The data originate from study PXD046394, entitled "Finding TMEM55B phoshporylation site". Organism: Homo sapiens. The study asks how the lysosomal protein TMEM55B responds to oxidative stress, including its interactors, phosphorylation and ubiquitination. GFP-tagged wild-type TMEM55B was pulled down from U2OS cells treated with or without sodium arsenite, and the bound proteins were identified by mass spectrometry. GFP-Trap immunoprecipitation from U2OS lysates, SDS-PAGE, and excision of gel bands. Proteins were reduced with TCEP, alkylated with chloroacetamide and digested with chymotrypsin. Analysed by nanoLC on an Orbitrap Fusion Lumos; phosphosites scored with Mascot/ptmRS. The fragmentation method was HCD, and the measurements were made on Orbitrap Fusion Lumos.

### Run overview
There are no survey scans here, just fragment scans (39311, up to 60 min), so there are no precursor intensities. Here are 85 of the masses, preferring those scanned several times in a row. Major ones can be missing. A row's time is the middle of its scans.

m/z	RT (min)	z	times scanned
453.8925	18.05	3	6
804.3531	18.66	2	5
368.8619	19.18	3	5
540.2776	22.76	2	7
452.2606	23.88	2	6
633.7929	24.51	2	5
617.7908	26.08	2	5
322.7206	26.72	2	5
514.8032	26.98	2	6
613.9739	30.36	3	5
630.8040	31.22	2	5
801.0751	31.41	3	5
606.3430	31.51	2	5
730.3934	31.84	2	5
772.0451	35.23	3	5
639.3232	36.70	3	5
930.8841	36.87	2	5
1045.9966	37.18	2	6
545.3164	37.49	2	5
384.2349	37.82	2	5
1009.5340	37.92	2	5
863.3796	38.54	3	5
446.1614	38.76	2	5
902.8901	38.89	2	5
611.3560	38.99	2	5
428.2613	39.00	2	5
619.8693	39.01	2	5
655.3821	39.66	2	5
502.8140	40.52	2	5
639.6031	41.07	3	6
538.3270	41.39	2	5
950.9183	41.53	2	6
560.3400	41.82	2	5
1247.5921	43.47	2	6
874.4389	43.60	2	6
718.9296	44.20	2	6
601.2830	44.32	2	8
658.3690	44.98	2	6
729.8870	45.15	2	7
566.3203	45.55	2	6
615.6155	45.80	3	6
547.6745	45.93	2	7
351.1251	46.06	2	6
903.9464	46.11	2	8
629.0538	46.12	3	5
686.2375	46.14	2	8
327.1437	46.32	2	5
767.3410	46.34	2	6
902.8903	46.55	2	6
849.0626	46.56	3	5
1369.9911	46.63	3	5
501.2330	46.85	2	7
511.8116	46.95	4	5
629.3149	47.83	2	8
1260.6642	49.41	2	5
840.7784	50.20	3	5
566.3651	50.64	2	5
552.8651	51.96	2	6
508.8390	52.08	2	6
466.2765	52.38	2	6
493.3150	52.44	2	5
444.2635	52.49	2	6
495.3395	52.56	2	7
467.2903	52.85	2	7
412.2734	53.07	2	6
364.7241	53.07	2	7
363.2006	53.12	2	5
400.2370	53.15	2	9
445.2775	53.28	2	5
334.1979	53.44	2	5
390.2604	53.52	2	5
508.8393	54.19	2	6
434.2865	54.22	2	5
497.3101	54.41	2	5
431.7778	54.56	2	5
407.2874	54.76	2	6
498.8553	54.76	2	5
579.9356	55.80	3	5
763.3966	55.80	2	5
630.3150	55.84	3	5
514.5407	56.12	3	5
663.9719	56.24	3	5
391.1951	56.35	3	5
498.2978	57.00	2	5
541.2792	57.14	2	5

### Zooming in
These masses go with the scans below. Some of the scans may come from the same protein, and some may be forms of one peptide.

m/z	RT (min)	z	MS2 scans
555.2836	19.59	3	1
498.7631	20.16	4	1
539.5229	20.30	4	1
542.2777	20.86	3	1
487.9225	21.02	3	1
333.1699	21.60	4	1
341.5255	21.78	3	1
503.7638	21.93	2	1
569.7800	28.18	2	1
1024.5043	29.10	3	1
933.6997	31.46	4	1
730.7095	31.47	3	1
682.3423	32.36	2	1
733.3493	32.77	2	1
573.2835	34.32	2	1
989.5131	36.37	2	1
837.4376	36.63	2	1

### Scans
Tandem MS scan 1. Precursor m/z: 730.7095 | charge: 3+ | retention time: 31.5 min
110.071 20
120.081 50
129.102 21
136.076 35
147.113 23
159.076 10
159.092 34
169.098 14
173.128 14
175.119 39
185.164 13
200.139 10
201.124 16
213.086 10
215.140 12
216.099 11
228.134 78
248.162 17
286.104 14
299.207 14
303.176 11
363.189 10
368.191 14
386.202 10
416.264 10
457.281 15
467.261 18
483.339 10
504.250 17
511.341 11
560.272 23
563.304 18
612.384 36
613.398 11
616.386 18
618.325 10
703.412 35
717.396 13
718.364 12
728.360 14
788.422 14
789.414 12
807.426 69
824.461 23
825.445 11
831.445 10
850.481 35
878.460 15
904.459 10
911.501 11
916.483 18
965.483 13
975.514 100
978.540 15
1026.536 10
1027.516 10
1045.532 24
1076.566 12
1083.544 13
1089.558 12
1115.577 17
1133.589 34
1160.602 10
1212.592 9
Best match: RLQITPDSN[+0.9840]GEQFSSLIQR (confidence 98%)
From: E3 ubiquitin-protein ligase NEDD4-like (NEDD4L, Q96PU5)
Assignments:
| m/z | ion |
|---|---|
| 175.119 | y1 |
| 303.176 | y2 |
| 416.264 | y3 |
| 616.386 | y5 |
| 703.412 | y6 |
| 850.481 | y7 |
| 978.540 | y8 |
| 511.341 | b4 |
| 612.384 | b5 |
| 824.461 | b7 |
| 911.501 | b8 |
| 1026.536 | b9 |
| 1083.544 | b10 |
| 1212.592 | b11 |
| 1089.558 | y9-18 |
| 807.426 | b7-17 |
| 483.339 | a4 |
| 120.081 | imm. F |

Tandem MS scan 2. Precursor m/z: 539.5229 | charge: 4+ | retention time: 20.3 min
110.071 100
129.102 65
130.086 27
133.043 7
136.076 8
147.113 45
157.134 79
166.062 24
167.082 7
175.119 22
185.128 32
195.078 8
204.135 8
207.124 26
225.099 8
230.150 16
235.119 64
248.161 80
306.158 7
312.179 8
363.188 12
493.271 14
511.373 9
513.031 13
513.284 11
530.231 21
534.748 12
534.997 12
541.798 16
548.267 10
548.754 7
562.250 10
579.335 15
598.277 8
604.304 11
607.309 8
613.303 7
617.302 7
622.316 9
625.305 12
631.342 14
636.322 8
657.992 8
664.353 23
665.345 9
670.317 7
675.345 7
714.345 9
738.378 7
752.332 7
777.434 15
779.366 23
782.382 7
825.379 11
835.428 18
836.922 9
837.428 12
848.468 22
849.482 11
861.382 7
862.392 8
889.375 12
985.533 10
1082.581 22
Best match: LAPHM[+15.9949]QNAGHPHALSTLDTK (confidence 99%)
From: LIM domain kinase 2 (LIMK2, P53671)
Assignments:
| m/z | ion |
|---|---|
| 147.113 | y1 |
| 248.161 | y2 |
| 363.188 | y3 |
| 664.353 | y6 |
| 777.434 | y7 |
| 848.468 | y8 |
| 985.533 | y9 |
| 493.271 | y9^2 |
| 1082.581 | y10 |
| 541.798 | y10^2 |
| 625.305 | y17^3 |
| 185.128 | b2 |
| 129.102 | y1-18 |
| 130.086 | y1-17 |
| 230.150 | y2-18 |
| 665.345 | y13-18^2 |
| 548.267 | b5-18 |
| 862.392 | b8-17 |
| 157.134 | a2 |
| 207.124 | PH-28 internal |
| 235.119 | PH internal |
| 306.158 | APH internal |
| 110.071 | imm. H |

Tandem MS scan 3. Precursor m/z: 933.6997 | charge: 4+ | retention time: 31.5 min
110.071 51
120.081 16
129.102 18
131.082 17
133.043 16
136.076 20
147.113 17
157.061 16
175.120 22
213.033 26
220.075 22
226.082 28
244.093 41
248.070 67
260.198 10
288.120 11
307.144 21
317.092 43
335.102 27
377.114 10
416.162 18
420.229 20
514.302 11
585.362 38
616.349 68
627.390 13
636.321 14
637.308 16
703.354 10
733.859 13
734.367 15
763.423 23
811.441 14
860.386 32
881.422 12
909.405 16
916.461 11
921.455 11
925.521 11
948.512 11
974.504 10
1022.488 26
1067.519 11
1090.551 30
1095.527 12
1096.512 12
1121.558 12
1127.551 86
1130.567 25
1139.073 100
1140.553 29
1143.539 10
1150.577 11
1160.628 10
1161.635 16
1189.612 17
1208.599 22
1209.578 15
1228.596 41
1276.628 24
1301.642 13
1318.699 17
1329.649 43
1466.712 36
Best match: SC[+57.0215]SVTDAVAEQGHLPPPSVAYVHTTPGLPSGWEER (confidence 90%)
From: a variant or close relative of E3 ubiquitin-protein ligase NEDD4-like (NEDD4L, Q96PU5)
Assignments:
| m/z | ion |
|---|---|
| 175.120 | y1 |
| 860.386 | y7 |
| 1127.551 | y10 |
| 1228.596 | y11 |
| 1329.649 | y12 |
| 1466.712 | y13 |
| 733.859 | y13^2 |
| 1090.551 | y20^2 |
| 1139.073 | y21^2 |
| 248.070 | b2 |
| 335.102 | b3 |
| 1143.539 | b33^3 |
| 1130.567 | y21-17^2 |
| 317.092 | b3-18 |
| 416.162 | b4-18 |
| 220.075 | a2 |
| 288.120 | TDA internal |
| 110.071 | imm. H |
| 133.043 | imm. C(cam) |
| 136.076 | imm. Y |
| 734.367 | y13^2 13C |

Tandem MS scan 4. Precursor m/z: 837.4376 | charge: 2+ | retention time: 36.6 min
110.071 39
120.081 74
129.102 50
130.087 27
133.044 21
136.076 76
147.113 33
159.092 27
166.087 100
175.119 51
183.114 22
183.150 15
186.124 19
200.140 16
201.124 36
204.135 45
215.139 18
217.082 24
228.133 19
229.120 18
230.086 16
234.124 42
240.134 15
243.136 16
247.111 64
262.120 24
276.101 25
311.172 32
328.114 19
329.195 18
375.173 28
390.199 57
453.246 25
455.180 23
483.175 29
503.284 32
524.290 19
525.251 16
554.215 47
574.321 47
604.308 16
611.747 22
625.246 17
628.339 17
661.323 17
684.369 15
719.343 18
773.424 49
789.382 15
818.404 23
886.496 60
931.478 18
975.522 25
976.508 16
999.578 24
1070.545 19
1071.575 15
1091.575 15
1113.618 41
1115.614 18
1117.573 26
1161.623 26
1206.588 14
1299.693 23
Best match: VM[+15.9949]QWNILAQALGEGK (confidence 99%)
From: Nocturnin (NOCT, Q9UK39)
Assignments:
| m/z | ion |
|---|---|
| 147.113 | y1 |
| 204.135 | y2 |
| 390.199 | y4 |
| 503.284 | y5 |
| 574.321 | y6 |
| 773.424 | y8 |
| 886.496 | y9 |
| 999.578 | y10 |
| 1113.618 | y11 |
| 1299.693 | y12 |
| 247.111 | b2 |
| 375.173 | b3 |
| 129.102 | y1-18 |
| 130.087 | y1-17 |
| 186.124 | y2-18 |
| 684.369 | y7-18 |
| 183.114 | b2-64 |
| 311.172 | b3-64 |
| 159.092 | imm. W |

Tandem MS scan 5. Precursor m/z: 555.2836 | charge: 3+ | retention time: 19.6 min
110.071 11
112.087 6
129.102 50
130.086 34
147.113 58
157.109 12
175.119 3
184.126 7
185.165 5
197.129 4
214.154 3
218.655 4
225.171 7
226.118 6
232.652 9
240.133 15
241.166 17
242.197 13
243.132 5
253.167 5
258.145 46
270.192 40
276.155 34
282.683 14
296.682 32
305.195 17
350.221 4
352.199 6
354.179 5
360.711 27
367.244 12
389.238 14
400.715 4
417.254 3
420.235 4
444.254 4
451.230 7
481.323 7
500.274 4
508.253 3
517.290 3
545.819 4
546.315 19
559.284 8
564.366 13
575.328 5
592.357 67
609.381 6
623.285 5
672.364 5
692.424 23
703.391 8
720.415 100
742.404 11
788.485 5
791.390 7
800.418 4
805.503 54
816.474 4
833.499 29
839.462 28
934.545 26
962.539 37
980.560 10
Best match: VLHHQGQQLDSVM[+15.9949]R (confidence 90%)
From: Synaptosomal-associated protein 47 (SNAP47, Q5SQN1)
Assignments:
| m/z | ion |
|---|---|
| 175.119 | y1 |
| 508.253 | y4 |
| 623.285 | y5 |
| 350.221 | b3 |
| 672.364 | b6 |
| 800.418 | b7 |
| 400.715 | b7^2 |
| 157.109 | y1-18 |
| 559.284 | y5-64 |
| 185.165 | a2 |
| 110.071 | imm. H |
| 112.087 | imm. R-17 |
Further peaks fit a co-eluting peptide: RLPPQQIEK (2+, m/z 554.83): y1 147.113, b2 270.192, y2 276.155, b3 367.244, b5 592.357, b6 720.415, b7 833.499, y7 839.462

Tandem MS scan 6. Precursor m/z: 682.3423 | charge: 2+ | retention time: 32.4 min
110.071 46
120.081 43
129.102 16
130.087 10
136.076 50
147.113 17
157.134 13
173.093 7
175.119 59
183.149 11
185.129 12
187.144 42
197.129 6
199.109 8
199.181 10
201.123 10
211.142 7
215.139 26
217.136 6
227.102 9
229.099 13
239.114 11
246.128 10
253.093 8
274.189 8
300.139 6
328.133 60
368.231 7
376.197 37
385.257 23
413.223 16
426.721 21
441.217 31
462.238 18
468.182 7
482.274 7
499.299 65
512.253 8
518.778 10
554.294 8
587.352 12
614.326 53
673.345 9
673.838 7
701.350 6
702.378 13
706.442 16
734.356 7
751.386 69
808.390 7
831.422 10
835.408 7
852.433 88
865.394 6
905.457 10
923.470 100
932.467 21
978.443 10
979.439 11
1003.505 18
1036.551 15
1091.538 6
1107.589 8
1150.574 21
Best match: C[+39.9949]LALATHDNPLR (confidence 75%)
From: Sarcoplasmic/endoplasmic reticulum calcium ATPase 2 (ATP2A2, P16615), if the peptide is right
Assignments:
| m/z | ion |
|---|---|
| 175.119 | y1 |
| 385.257 | y3 |
| 499.299 | y4 |
| 614.326 | y5 |
| 751.386 | y6 |
| 376.197 | y6^2 |
| 852.433 | y7 |
| 426.721 | y7^2 |
| 923.470 | y8 |
| 462.238 | y8^2 |
| 1036.551 | y9 |
| 518.778 | y9^2 |
| 1107.589 | y10 |
| 554.294 | y10^2 |
| 328.133 | b3 |
| 441.217 | b4 |
| 512.253 | b5 |
| 865.394 | b8 |
| 979.439 | b9 |
| 368.231 | y3-17 |
| 482.274 | y4-17 |
| 734.356 | y6-17 |
| 835.408 | y7-17 |
| 905.457 | y8-18 |
| 229.099 | a2 |
| 300.139 | a3 |
| 413.223 | a4 |
| 673.345 | precursor-18^2 |
| 157.134 | LA-28 internal |
| 173.093 | AT internal |
| 185.129 | LA internal |
| 239.114 | TH internal |
| 253.093 | HD internal |
| 468.182 | THDN internal |
| 110.071 | imm. H |

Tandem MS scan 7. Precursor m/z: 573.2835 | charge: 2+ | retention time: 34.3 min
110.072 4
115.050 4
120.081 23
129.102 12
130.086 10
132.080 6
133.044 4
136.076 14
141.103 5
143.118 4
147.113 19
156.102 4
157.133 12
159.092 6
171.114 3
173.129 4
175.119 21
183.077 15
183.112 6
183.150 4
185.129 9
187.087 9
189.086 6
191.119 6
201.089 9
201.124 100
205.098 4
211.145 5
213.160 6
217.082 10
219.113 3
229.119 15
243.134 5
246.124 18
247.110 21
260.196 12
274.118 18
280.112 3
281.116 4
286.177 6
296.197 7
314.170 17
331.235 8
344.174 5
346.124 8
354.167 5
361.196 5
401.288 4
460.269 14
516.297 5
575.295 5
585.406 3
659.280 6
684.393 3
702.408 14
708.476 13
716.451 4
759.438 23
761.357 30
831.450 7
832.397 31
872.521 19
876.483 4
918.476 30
Best match: [+42.0106]-SALAGEDVWR (confidence 99%)
From: LIM domain kinase 2 (LIMK2, P53671)
Assignments:
| m/z | ion |
|---|---|
| 175.119 | y1 |
| 361.196 | y2 |
| 460.269 | y3 |
| 575.295 | y4 |
| 761.357 | y6 |
| 832.397 | y7 |
| 201.089 | b2 |
| 314.170 | b3 |
| 344.174 | y2-17 |
| 183.077 | b2-18 |
| 286.177 | a3 |
| 159.092 | imm. W |
Further peaks fit a co-eluting peptide: DLSEELEALK (2+, m/z 573.80): y1 147.113, b2 229.119, y2 260.196, y3 331.235, y6 702.408, y7 831.450, y8 918.476

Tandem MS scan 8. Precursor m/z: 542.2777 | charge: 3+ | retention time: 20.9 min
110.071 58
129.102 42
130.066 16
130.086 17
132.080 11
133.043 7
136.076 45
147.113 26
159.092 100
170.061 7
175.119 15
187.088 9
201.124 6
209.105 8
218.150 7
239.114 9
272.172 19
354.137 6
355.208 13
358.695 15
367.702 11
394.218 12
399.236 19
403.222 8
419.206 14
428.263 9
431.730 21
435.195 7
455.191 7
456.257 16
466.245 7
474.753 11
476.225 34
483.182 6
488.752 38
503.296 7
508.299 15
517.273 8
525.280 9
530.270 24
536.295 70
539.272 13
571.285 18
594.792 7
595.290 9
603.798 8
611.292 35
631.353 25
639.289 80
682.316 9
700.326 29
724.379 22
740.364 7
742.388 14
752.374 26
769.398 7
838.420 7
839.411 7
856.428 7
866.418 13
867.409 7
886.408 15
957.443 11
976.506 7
Best match: RFDGYLNQGANNKK (confidence 99%)
From: Long-chain fatty acid transport protein 4 (SLC27A4, Q6P1M0)
Assignments:
| m/z | ion |
|---|---|
| 147.113 | y1 |
| 503.296 | y4 |
| 631.353 | y6 |
| 419.206 | b3 |
| 476.225 | b4 |
| 639.289 | b5 |
| 752.374 | b6 |
| 866.418 | b7 |
| 129.102 | y1-18 |
| 130.086 | y1-17 |
| 742.388 | y7-17 |
| 856.428 | y8-17 |
| 611.292 | a5 |
| 724.379 | a6 |
| 838.420 | a7 |
| 136.076 | imm. Y |
Further peaks fit a co-eluting peptide: RIEHPTAGNTEAWEDTHAK (4+, m/z 541.51): y2 218.150, y3 355.208, b3 399.236, y4 456.257, b4 536.295, y5 571.285, y6 700.326, y7 886.408, y8 957.443

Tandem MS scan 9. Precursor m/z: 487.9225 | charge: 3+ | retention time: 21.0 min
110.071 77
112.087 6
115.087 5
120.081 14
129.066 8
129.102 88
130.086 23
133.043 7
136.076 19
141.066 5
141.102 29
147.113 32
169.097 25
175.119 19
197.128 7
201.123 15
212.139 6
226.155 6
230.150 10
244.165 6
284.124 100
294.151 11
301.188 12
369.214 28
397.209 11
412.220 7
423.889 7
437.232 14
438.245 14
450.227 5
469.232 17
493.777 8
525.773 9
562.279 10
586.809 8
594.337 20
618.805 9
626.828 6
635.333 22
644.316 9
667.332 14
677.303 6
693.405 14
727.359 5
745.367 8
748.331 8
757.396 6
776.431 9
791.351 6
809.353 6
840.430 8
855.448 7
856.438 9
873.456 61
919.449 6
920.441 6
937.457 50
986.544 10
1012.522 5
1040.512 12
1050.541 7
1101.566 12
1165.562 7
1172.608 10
Best match: KPADIPNRFEM[+15.9949]K (confidence 99%)
From: E3 ubiquitin-protein ligase NEDD4-like (NEDD4L, Q96PU5)
Assignments:
| m/z | ion |
|---|---|
| 147.113 | y1 |
| 294.151 | y2 |
| 937.457 | y7 |
| 469.232 | y7^2 |
| 1050.541 | y8 |
| 525.773 | y8^2 |
| 1165.562 | y9 |
| 618.805 | y10^2 |
| 667.332 | y11^2 |
| 226.155 | b2 |
| 412.220 | b4 |
| 129.102 | y1-18 |
| 130.086 | y1-17 |
| 230.150 | y2-64 |
| 873.456 | y7-64 |
| 919.449 | y7-18 |
| 437.232 | y7-64^2 |
| 986.544 | y8-64 |
| 493.777 | y8-64^2 |
| 1101.566 | y9-64 |
| 1172.608 | y10-64 |
| 586.809 | y10-64^2 |
| 635.333 | y11-64^2 |
| 438.245 | b8-17^2 |
| 284.124 | PAD internal |
| 397.209 | PADI internal |
| 644.316 | PNRFE internal |
| 791.351 | PNRFEM[+15.9949] internal |
| 112.087 | imm. R-17 |
| 120.081 | imm. F |

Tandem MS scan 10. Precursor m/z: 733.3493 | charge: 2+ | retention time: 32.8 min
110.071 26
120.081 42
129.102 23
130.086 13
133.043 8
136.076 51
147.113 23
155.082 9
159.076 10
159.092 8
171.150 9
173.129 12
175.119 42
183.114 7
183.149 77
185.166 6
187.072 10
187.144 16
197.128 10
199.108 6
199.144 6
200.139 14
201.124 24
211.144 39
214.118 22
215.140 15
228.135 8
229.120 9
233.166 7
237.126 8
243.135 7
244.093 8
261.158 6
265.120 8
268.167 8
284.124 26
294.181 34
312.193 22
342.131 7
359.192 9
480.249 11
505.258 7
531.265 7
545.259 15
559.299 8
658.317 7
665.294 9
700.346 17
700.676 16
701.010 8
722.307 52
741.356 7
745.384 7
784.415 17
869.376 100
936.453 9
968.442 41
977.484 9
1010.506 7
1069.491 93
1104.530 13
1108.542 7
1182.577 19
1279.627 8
Best match: DAPITVFGC[+57.0215]MQAR (confidence 99%)
From: Ubiquitin-associated and SH3 domain-containing protein B (UBASH3B, Q8TF42)
Assignments:
| m/z | ion |
|---|---|
| 175.119 | y1 |
| 505.258 | y4 |
| 722.307 | y6 |
| 869.376 | y7 |
| 968.442 | y8 |
| 1069.491 | y9 |
| 1182.577 | y10 |
| 1279.627 | y11 |
| 187.072 | b2 |
| 284.124 | b3 |
| 480.249 | b5-18 |
| 159.076 | a2 |
| 294.181 | PIT-18 internal |
| 312.193 | PIT internal |
| 120.081 | imm. F |
| 133.043 | imm. C(cam) |

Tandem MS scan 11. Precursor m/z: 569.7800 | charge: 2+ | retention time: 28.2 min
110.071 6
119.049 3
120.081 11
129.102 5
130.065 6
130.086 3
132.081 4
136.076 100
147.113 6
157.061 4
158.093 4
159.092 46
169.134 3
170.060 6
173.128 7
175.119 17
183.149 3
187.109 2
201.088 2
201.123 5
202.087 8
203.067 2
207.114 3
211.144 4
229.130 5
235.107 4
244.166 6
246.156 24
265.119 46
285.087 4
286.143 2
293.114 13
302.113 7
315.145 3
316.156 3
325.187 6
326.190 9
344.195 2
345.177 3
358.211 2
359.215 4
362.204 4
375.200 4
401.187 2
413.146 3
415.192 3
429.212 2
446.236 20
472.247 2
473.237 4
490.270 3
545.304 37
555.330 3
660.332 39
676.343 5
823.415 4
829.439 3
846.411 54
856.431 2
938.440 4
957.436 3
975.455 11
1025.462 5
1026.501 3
Best match: LSDFWQQSK (confidence 99%)
From: Ubiquitin-associated and SH3 domain-containing protein B (UBASH3B, Q8TF42)
Assignments:
| m/z | ion |
|---|---|
| 147.113 | y1 |
| 362.204 | y3 |
| 490.270 | y4 |
| 676.343 | y5 |
| 823.415 | y6 |
| 938.440 | y7 |
| 1025.462 | y8 |
| 201.123 | b2 |
| 316.156 | b3 |
| 129.102 | y1-18 |
| 130.086 | y1-17 |
| 344.195 | y3-18 |
| 345.177 | y3-17 |
| 472.247 | y4-18 |
| 473.237 | y4-17 |
| 173.128 | a2 |
| 120.081 | imm. F |
| 159.092 | imm. W |
Further peaks fit a co-eluting peptide: YEWDVAEAR (2+, m/z 569.76): y1 175.119, y2 246.156, b2 293.114, y3 375.200, y4 446.236, y5 545.304, y6 660.332, y7 846.411, y8 975.455

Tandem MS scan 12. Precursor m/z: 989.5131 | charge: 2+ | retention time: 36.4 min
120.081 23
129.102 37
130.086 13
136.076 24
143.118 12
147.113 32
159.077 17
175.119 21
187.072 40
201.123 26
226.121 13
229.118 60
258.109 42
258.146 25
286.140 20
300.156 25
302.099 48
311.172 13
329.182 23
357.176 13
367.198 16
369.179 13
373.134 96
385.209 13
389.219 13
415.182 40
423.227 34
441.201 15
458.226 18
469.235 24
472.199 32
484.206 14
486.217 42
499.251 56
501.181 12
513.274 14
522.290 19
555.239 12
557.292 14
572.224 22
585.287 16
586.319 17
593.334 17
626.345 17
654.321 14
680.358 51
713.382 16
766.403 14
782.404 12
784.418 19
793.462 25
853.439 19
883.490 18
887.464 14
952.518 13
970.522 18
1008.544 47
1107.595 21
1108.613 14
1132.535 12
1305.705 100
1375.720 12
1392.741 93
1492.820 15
Best match: LDADAVSPTVSQLSAVFEK selected as M+1 (confidence 90%)
From: Neurabin-2 (PPP1R9B, Q96SB3)
Assignments:
| m/z | ion |
|---|---|
| 147.113 | y1 |
| 423.227 | y3 |
| 522.290 | y4 |
| 593.334 | y5 |
| 680.358 | y6 |
| 1008.544 | y9 |
| 1107.595 | y10 |
| 1305.705 | y12 |
| 1392.741 | y13 |
| 229.118 | b2 |
| 300.156 | b3 |
| 415.182 | b4 |
| 486.217 | b5 |
| 585.287 | b6 |
| 129.102 | y1-18 |
| 130.086 | y1-17 |
| 258.146 | y2-18 |
| 1375.720 | y13-17 |
| 654.321 | b7-18 |
| 201.123 | a2 |
| 458.226 | a5 |
| 557.292 | a6 |
| 159.077 | SA internal |
| 187.072 | DA internal |
| 258.109 | ADA internal |
| 286.140 | DAV internal |
| 302.099 | DAD internal |
| 311.172 | SQL-18 internal |
| 329.182 | SQL internal |
| 357.176 | ADAV internal |
| 373.134 | DADA internal |
| 385.209 | VSPT internal |
| 120.081 | imm. F |

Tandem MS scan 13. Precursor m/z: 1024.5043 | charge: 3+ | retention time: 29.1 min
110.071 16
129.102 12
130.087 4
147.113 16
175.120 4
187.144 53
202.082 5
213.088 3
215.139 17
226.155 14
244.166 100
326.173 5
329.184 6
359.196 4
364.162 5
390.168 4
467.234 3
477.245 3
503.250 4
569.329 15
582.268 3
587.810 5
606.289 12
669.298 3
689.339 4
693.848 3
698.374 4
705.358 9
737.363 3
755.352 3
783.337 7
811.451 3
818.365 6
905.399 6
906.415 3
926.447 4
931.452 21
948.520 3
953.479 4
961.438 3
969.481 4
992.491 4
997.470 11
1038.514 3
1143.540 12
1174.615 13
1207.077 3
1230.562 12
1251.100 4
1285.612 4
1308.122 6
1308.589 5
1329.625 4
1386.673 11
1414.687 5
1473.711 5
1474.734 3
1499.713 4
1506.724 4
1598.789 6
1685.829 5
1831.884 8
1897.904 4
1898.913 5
Best match: TLNSSAASQHPEYLVSPDPEHLEPIDPK (confidence 99%)
From: Nocturnin (NOCT, Q9UK39)
Assignments:
| m/z | ion |
|---|---|
| 147.113 | y1 |
| 244.166 | y2 |
| 359.196 | y3 |
| 569.329 | y5 |
| 698.374 | y6 |
| 811.451 | y7 |
| 948.520 | y8 |
| 1174.615 | y10 |
| 587.810 | y10^2 |
| 1386.673 | y12 |
| 693.848 | y12^2 |
| 1473.711 | y13 |
| 737.363 | y13^2 |
| 215.139 | b2 |
| 329.184 | b3 |
| 503.250 | b5 |
| 997.470 | b10 |
| 1499.713 | b14 |
| 1598.789 | b15 |
| 1685.829 | b16 |
| 1897.904 | b18 |
| 1414.687 | b26^2 |
| 129.102 | y1-18 |
| 130.087 | y1-17 |
| 226.155 | y2-18 |
| 1831.884 | y16-17 |
| 187.144 | a2 |
| 969.481 | a10 |
| 202.082 | NS internal |
| 213.088 | PD internal |
| 326.173 | PID internal |
| 364.162 | HPE internal |
| 390.168 | PEY internal |
| 477.245 | PEHL internal |
| 606.289 | PEHLE internal |
| 110.071 | imm. H |
| 1898.913 | b18 13C |

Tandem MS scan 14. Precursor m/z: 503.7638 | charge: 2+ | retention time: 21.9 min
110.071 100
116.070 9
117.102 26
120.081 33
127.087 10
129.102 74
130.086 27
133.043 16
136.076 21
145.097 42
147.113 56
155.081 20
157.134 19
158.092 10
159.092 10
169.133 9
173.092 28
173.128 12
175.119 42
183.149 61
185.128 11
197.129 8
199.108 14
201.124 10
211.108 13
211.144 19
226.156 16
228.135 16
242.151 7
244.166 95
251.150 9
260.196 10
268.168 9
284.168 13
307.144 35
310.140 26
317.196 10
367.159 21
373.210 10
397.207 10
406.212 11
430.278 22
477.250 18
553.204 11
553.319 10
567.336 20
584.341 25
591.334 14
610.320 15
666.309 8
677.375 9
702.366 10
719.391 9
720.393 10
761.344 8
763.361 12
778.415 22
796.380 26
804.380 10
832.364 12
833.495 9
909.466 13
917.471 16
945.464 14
Best match: PLGEGPPDPK (confidence 99%)
From: Brefeldin A-inhibited guanine nucleotide-exchange protein 2 (ARFGEF2, Q9Y6D5)
Assignments:
| m/z | ion |
|---|---|
| 147.113 | y1 |
| 244.166 | y2 |
| 610.320 | y6 |
| 796.380 | y8 |
| 909.466 | y9 |
| 211.144 | b2 |
| 268.168 | b3 |
| 397.207 | b4 |
| 763.361 | b8 |
| 129.102 | y1-18 |
| 130.086 | y1-17 |
| 226.156 | y2-18 |
| 183.149 | a2 |
| 310.140 | PPD internal |
| 367.159 | GPPD internal |

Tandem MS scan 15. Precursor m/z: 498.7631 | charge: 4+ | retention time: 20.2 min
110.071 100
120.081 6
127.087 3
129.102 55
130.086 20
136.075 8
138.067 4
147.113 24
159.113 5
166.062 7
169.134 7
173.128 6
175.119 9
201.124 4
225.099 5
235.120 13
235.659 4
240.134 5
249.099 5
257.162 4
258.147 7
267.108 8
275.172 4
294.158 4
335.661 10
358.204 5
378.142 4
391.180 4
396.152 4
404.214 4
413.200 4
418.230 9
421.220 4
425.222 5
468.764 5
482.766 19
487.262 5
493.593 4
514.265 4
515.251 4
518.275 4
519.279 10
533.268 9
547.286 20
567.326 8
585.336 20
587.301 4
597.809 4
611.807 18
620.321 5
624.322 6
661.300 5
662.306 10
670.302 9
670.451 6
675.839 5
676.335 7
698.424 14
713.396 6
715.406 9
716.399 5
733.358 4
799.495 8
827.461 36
Best match: PHSVPSHTLPSHPVTPSSK (confidence 90%)
From: Rho guanine nucleotide exchange factor 7 (ARHGEF7, Q14155)
Assignments:
| m/z | ion |
|---|---|
| 147.113 | y1 |
| 418.230 | y4 |
| 519.279 | y5 |
| 715.406 | y7 |
| 358.204 | y7^2 |
| 235.120 | b2 |
| 421.220 | b4 |
| 518.275 | b5 |
| 129.102 | y1-18 |
| 130.086 | y1-17 |
| 587.301 | b6-18 |
| 294.158 | a3 |
| 110.071 | imm. H |

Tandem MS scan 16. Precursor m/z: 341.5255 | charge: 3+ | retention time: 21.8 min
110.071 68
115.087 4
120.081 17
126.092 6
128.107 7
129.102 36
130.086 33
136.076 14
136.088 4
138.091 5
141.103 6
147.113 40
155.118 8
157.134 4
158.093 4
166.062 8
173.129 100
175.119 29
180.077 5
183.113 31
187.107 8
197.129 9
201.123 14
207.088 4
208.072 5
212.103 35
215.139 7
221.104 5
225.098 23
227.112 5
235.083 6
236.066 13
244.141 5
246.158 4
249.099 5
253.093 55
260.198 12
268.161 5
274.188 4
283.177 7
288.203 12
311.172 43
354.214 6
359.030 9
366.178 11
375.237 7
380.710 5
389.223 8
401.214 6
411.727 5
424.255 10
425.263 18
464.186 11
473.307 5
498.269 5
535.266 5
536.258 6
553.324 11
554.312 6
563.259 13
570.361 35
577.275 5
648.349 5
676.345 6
Best match: SLDHPNVLK (confidence 99%)
From: LIM domain kinase 2 (LIMK2, P53671)
Assignments:
| m/z | ion |
|---|---|
| 147.113 | y1 |
| 260.198 | y2 |
| 473.307 | y4 |
| 570.361 | y5 |
| 354.214 | y6^2 |
| 411.727 | y7^2 |
| 201.123 | b2 |
| 227.112 | b4^2 |
| 129.102 | y1-18 |
| 130.086 | y1-17 |
| 183.113 | b2-18 |
| 173.129 | a2 |
| 311.172 | PNV internal |
| 366.178 | LDH internal |
| 424.255 | PNVL internal |
| 464.186 | DHPN internal |
| 110.071 | imm. H |

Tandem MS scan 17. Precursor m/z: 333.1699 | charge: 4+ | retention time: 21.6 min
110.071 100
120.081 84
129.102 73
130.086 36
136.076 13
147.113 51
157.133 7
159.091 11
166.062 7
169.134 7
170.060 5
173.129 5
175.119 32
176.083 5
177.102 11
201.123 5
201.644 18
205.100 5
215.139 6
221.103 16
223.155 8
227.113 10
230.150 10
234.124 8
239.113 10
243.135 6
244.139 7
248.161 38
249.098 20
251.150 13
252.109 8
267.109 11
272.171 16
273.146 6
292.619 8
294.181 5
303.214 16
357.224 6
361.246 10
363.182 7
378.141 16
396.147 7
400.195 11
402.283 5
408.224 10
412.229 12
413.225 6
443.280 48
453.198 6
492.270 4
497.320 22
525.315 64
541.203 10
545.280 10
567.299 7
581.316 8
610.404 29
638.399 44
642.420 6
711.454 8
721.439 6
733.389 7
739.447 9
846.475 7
Best match: LEHEYIHNFK (confidence 99%)
From: Microtubule-associated protein RP/EB family member 2 (MAPRE2, Q15555) (or a close relative)
Assignments:
| m/z | ion |
|---|---|
| 147.113 | y1 |
| 294.181 | y2 |
| 408.224 | y3 |
| 545.280 | y4 |
| 273.146 | y4^2 |
| 363.182 | y8^3 |
| 243.135 | b2 |
| 129.102 | y1-18 |
| 130.086 | y1-17 |
| 215.139 | a2 |
| 110.071 | imm. H |
| 120.081 | imm. F |
| 136.076 | imm. Y |

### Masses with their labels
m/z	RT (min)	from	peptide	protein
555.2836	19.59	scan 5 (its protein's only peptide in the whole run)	VLHHQGQQLDSVM[+15.9949]R	SNAP47 (rests on one peptide)
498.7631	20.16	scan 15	PHSVPSHTLPSHPVTPSSK	ARHGEF7
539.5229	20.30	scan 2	LAPHM[+15.9949]QNAGHPHALSTLDTK	LIMK2
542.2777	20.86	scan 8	RFDGYLNQGANNKK	SLC27A4
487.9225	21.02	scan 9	KPADIPNRFEM[+15.9949]K	NEDD4L
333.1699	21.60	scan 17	LEHEYIHNFK	MAPRE2 (or a close relative)
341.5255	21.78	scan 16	SLDHPNVLK	LIMK2
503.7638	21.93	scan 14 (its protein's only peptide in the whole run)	PLGEGPPDPK	ARFGEF2 (rests on one peptide)
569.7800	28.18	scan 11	LSDFWQQSK	UBASH3B
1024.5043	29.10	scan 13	TLNSSAASQHPEYLVSPDPEHLEPIDPK	NOCT
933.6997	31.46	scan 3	SC[+57.0215]SVTDAVAEQGHLPPPSVAYVHTTPGLPSGWEER	a variant or close relative of NEDD4L
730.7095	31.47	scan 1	RLQITPDSN[+0.9840]GEQFSSLIQR	NEDD4L
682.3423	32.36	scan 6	C[+39.9949]LALATHDNPLR (uncertain)	ATP2A2, if the peptide is right
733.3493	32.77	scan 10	DAPITVFGC[+57.0215]MQAR	UBASH3B
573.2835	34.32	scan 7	[+42.0106]-SALAGEDVWR	LIMK2
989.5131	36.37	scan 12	LDADAVSPTVSQLSAVFEK selected as M+1	PPP1R9B
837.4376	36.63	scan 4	VM[+15.9949]QWNILAQALGEGK	NOCT

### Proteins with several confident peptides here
- Scans 1, 3 and 9: 3 peptides of E3 ubiquitin-protein ligase NEDD4-like (NEDD4L, Q96PU5) or of its close relatives.
- Scans 2, 7 and 16: 3 peptides of LIM domain kinase 2 (LIMK2, P53671). These scans cover residues 2-11, 253-272 and 382-390 of its 638 residues.
- Scans 4 and 13: 2 peptides of Nocturnin (NOCT, Q9UK39). These scans cover residues 81-108 and 145-159 of its 431 residues.
- Scans 10 and 11: 2 peptides of Ubiquitin-associated and SH3 domain-containing protein B (UBASH3B, Q8TF42). These scans cover residues 104-112 and 438-450 of its 649 residues.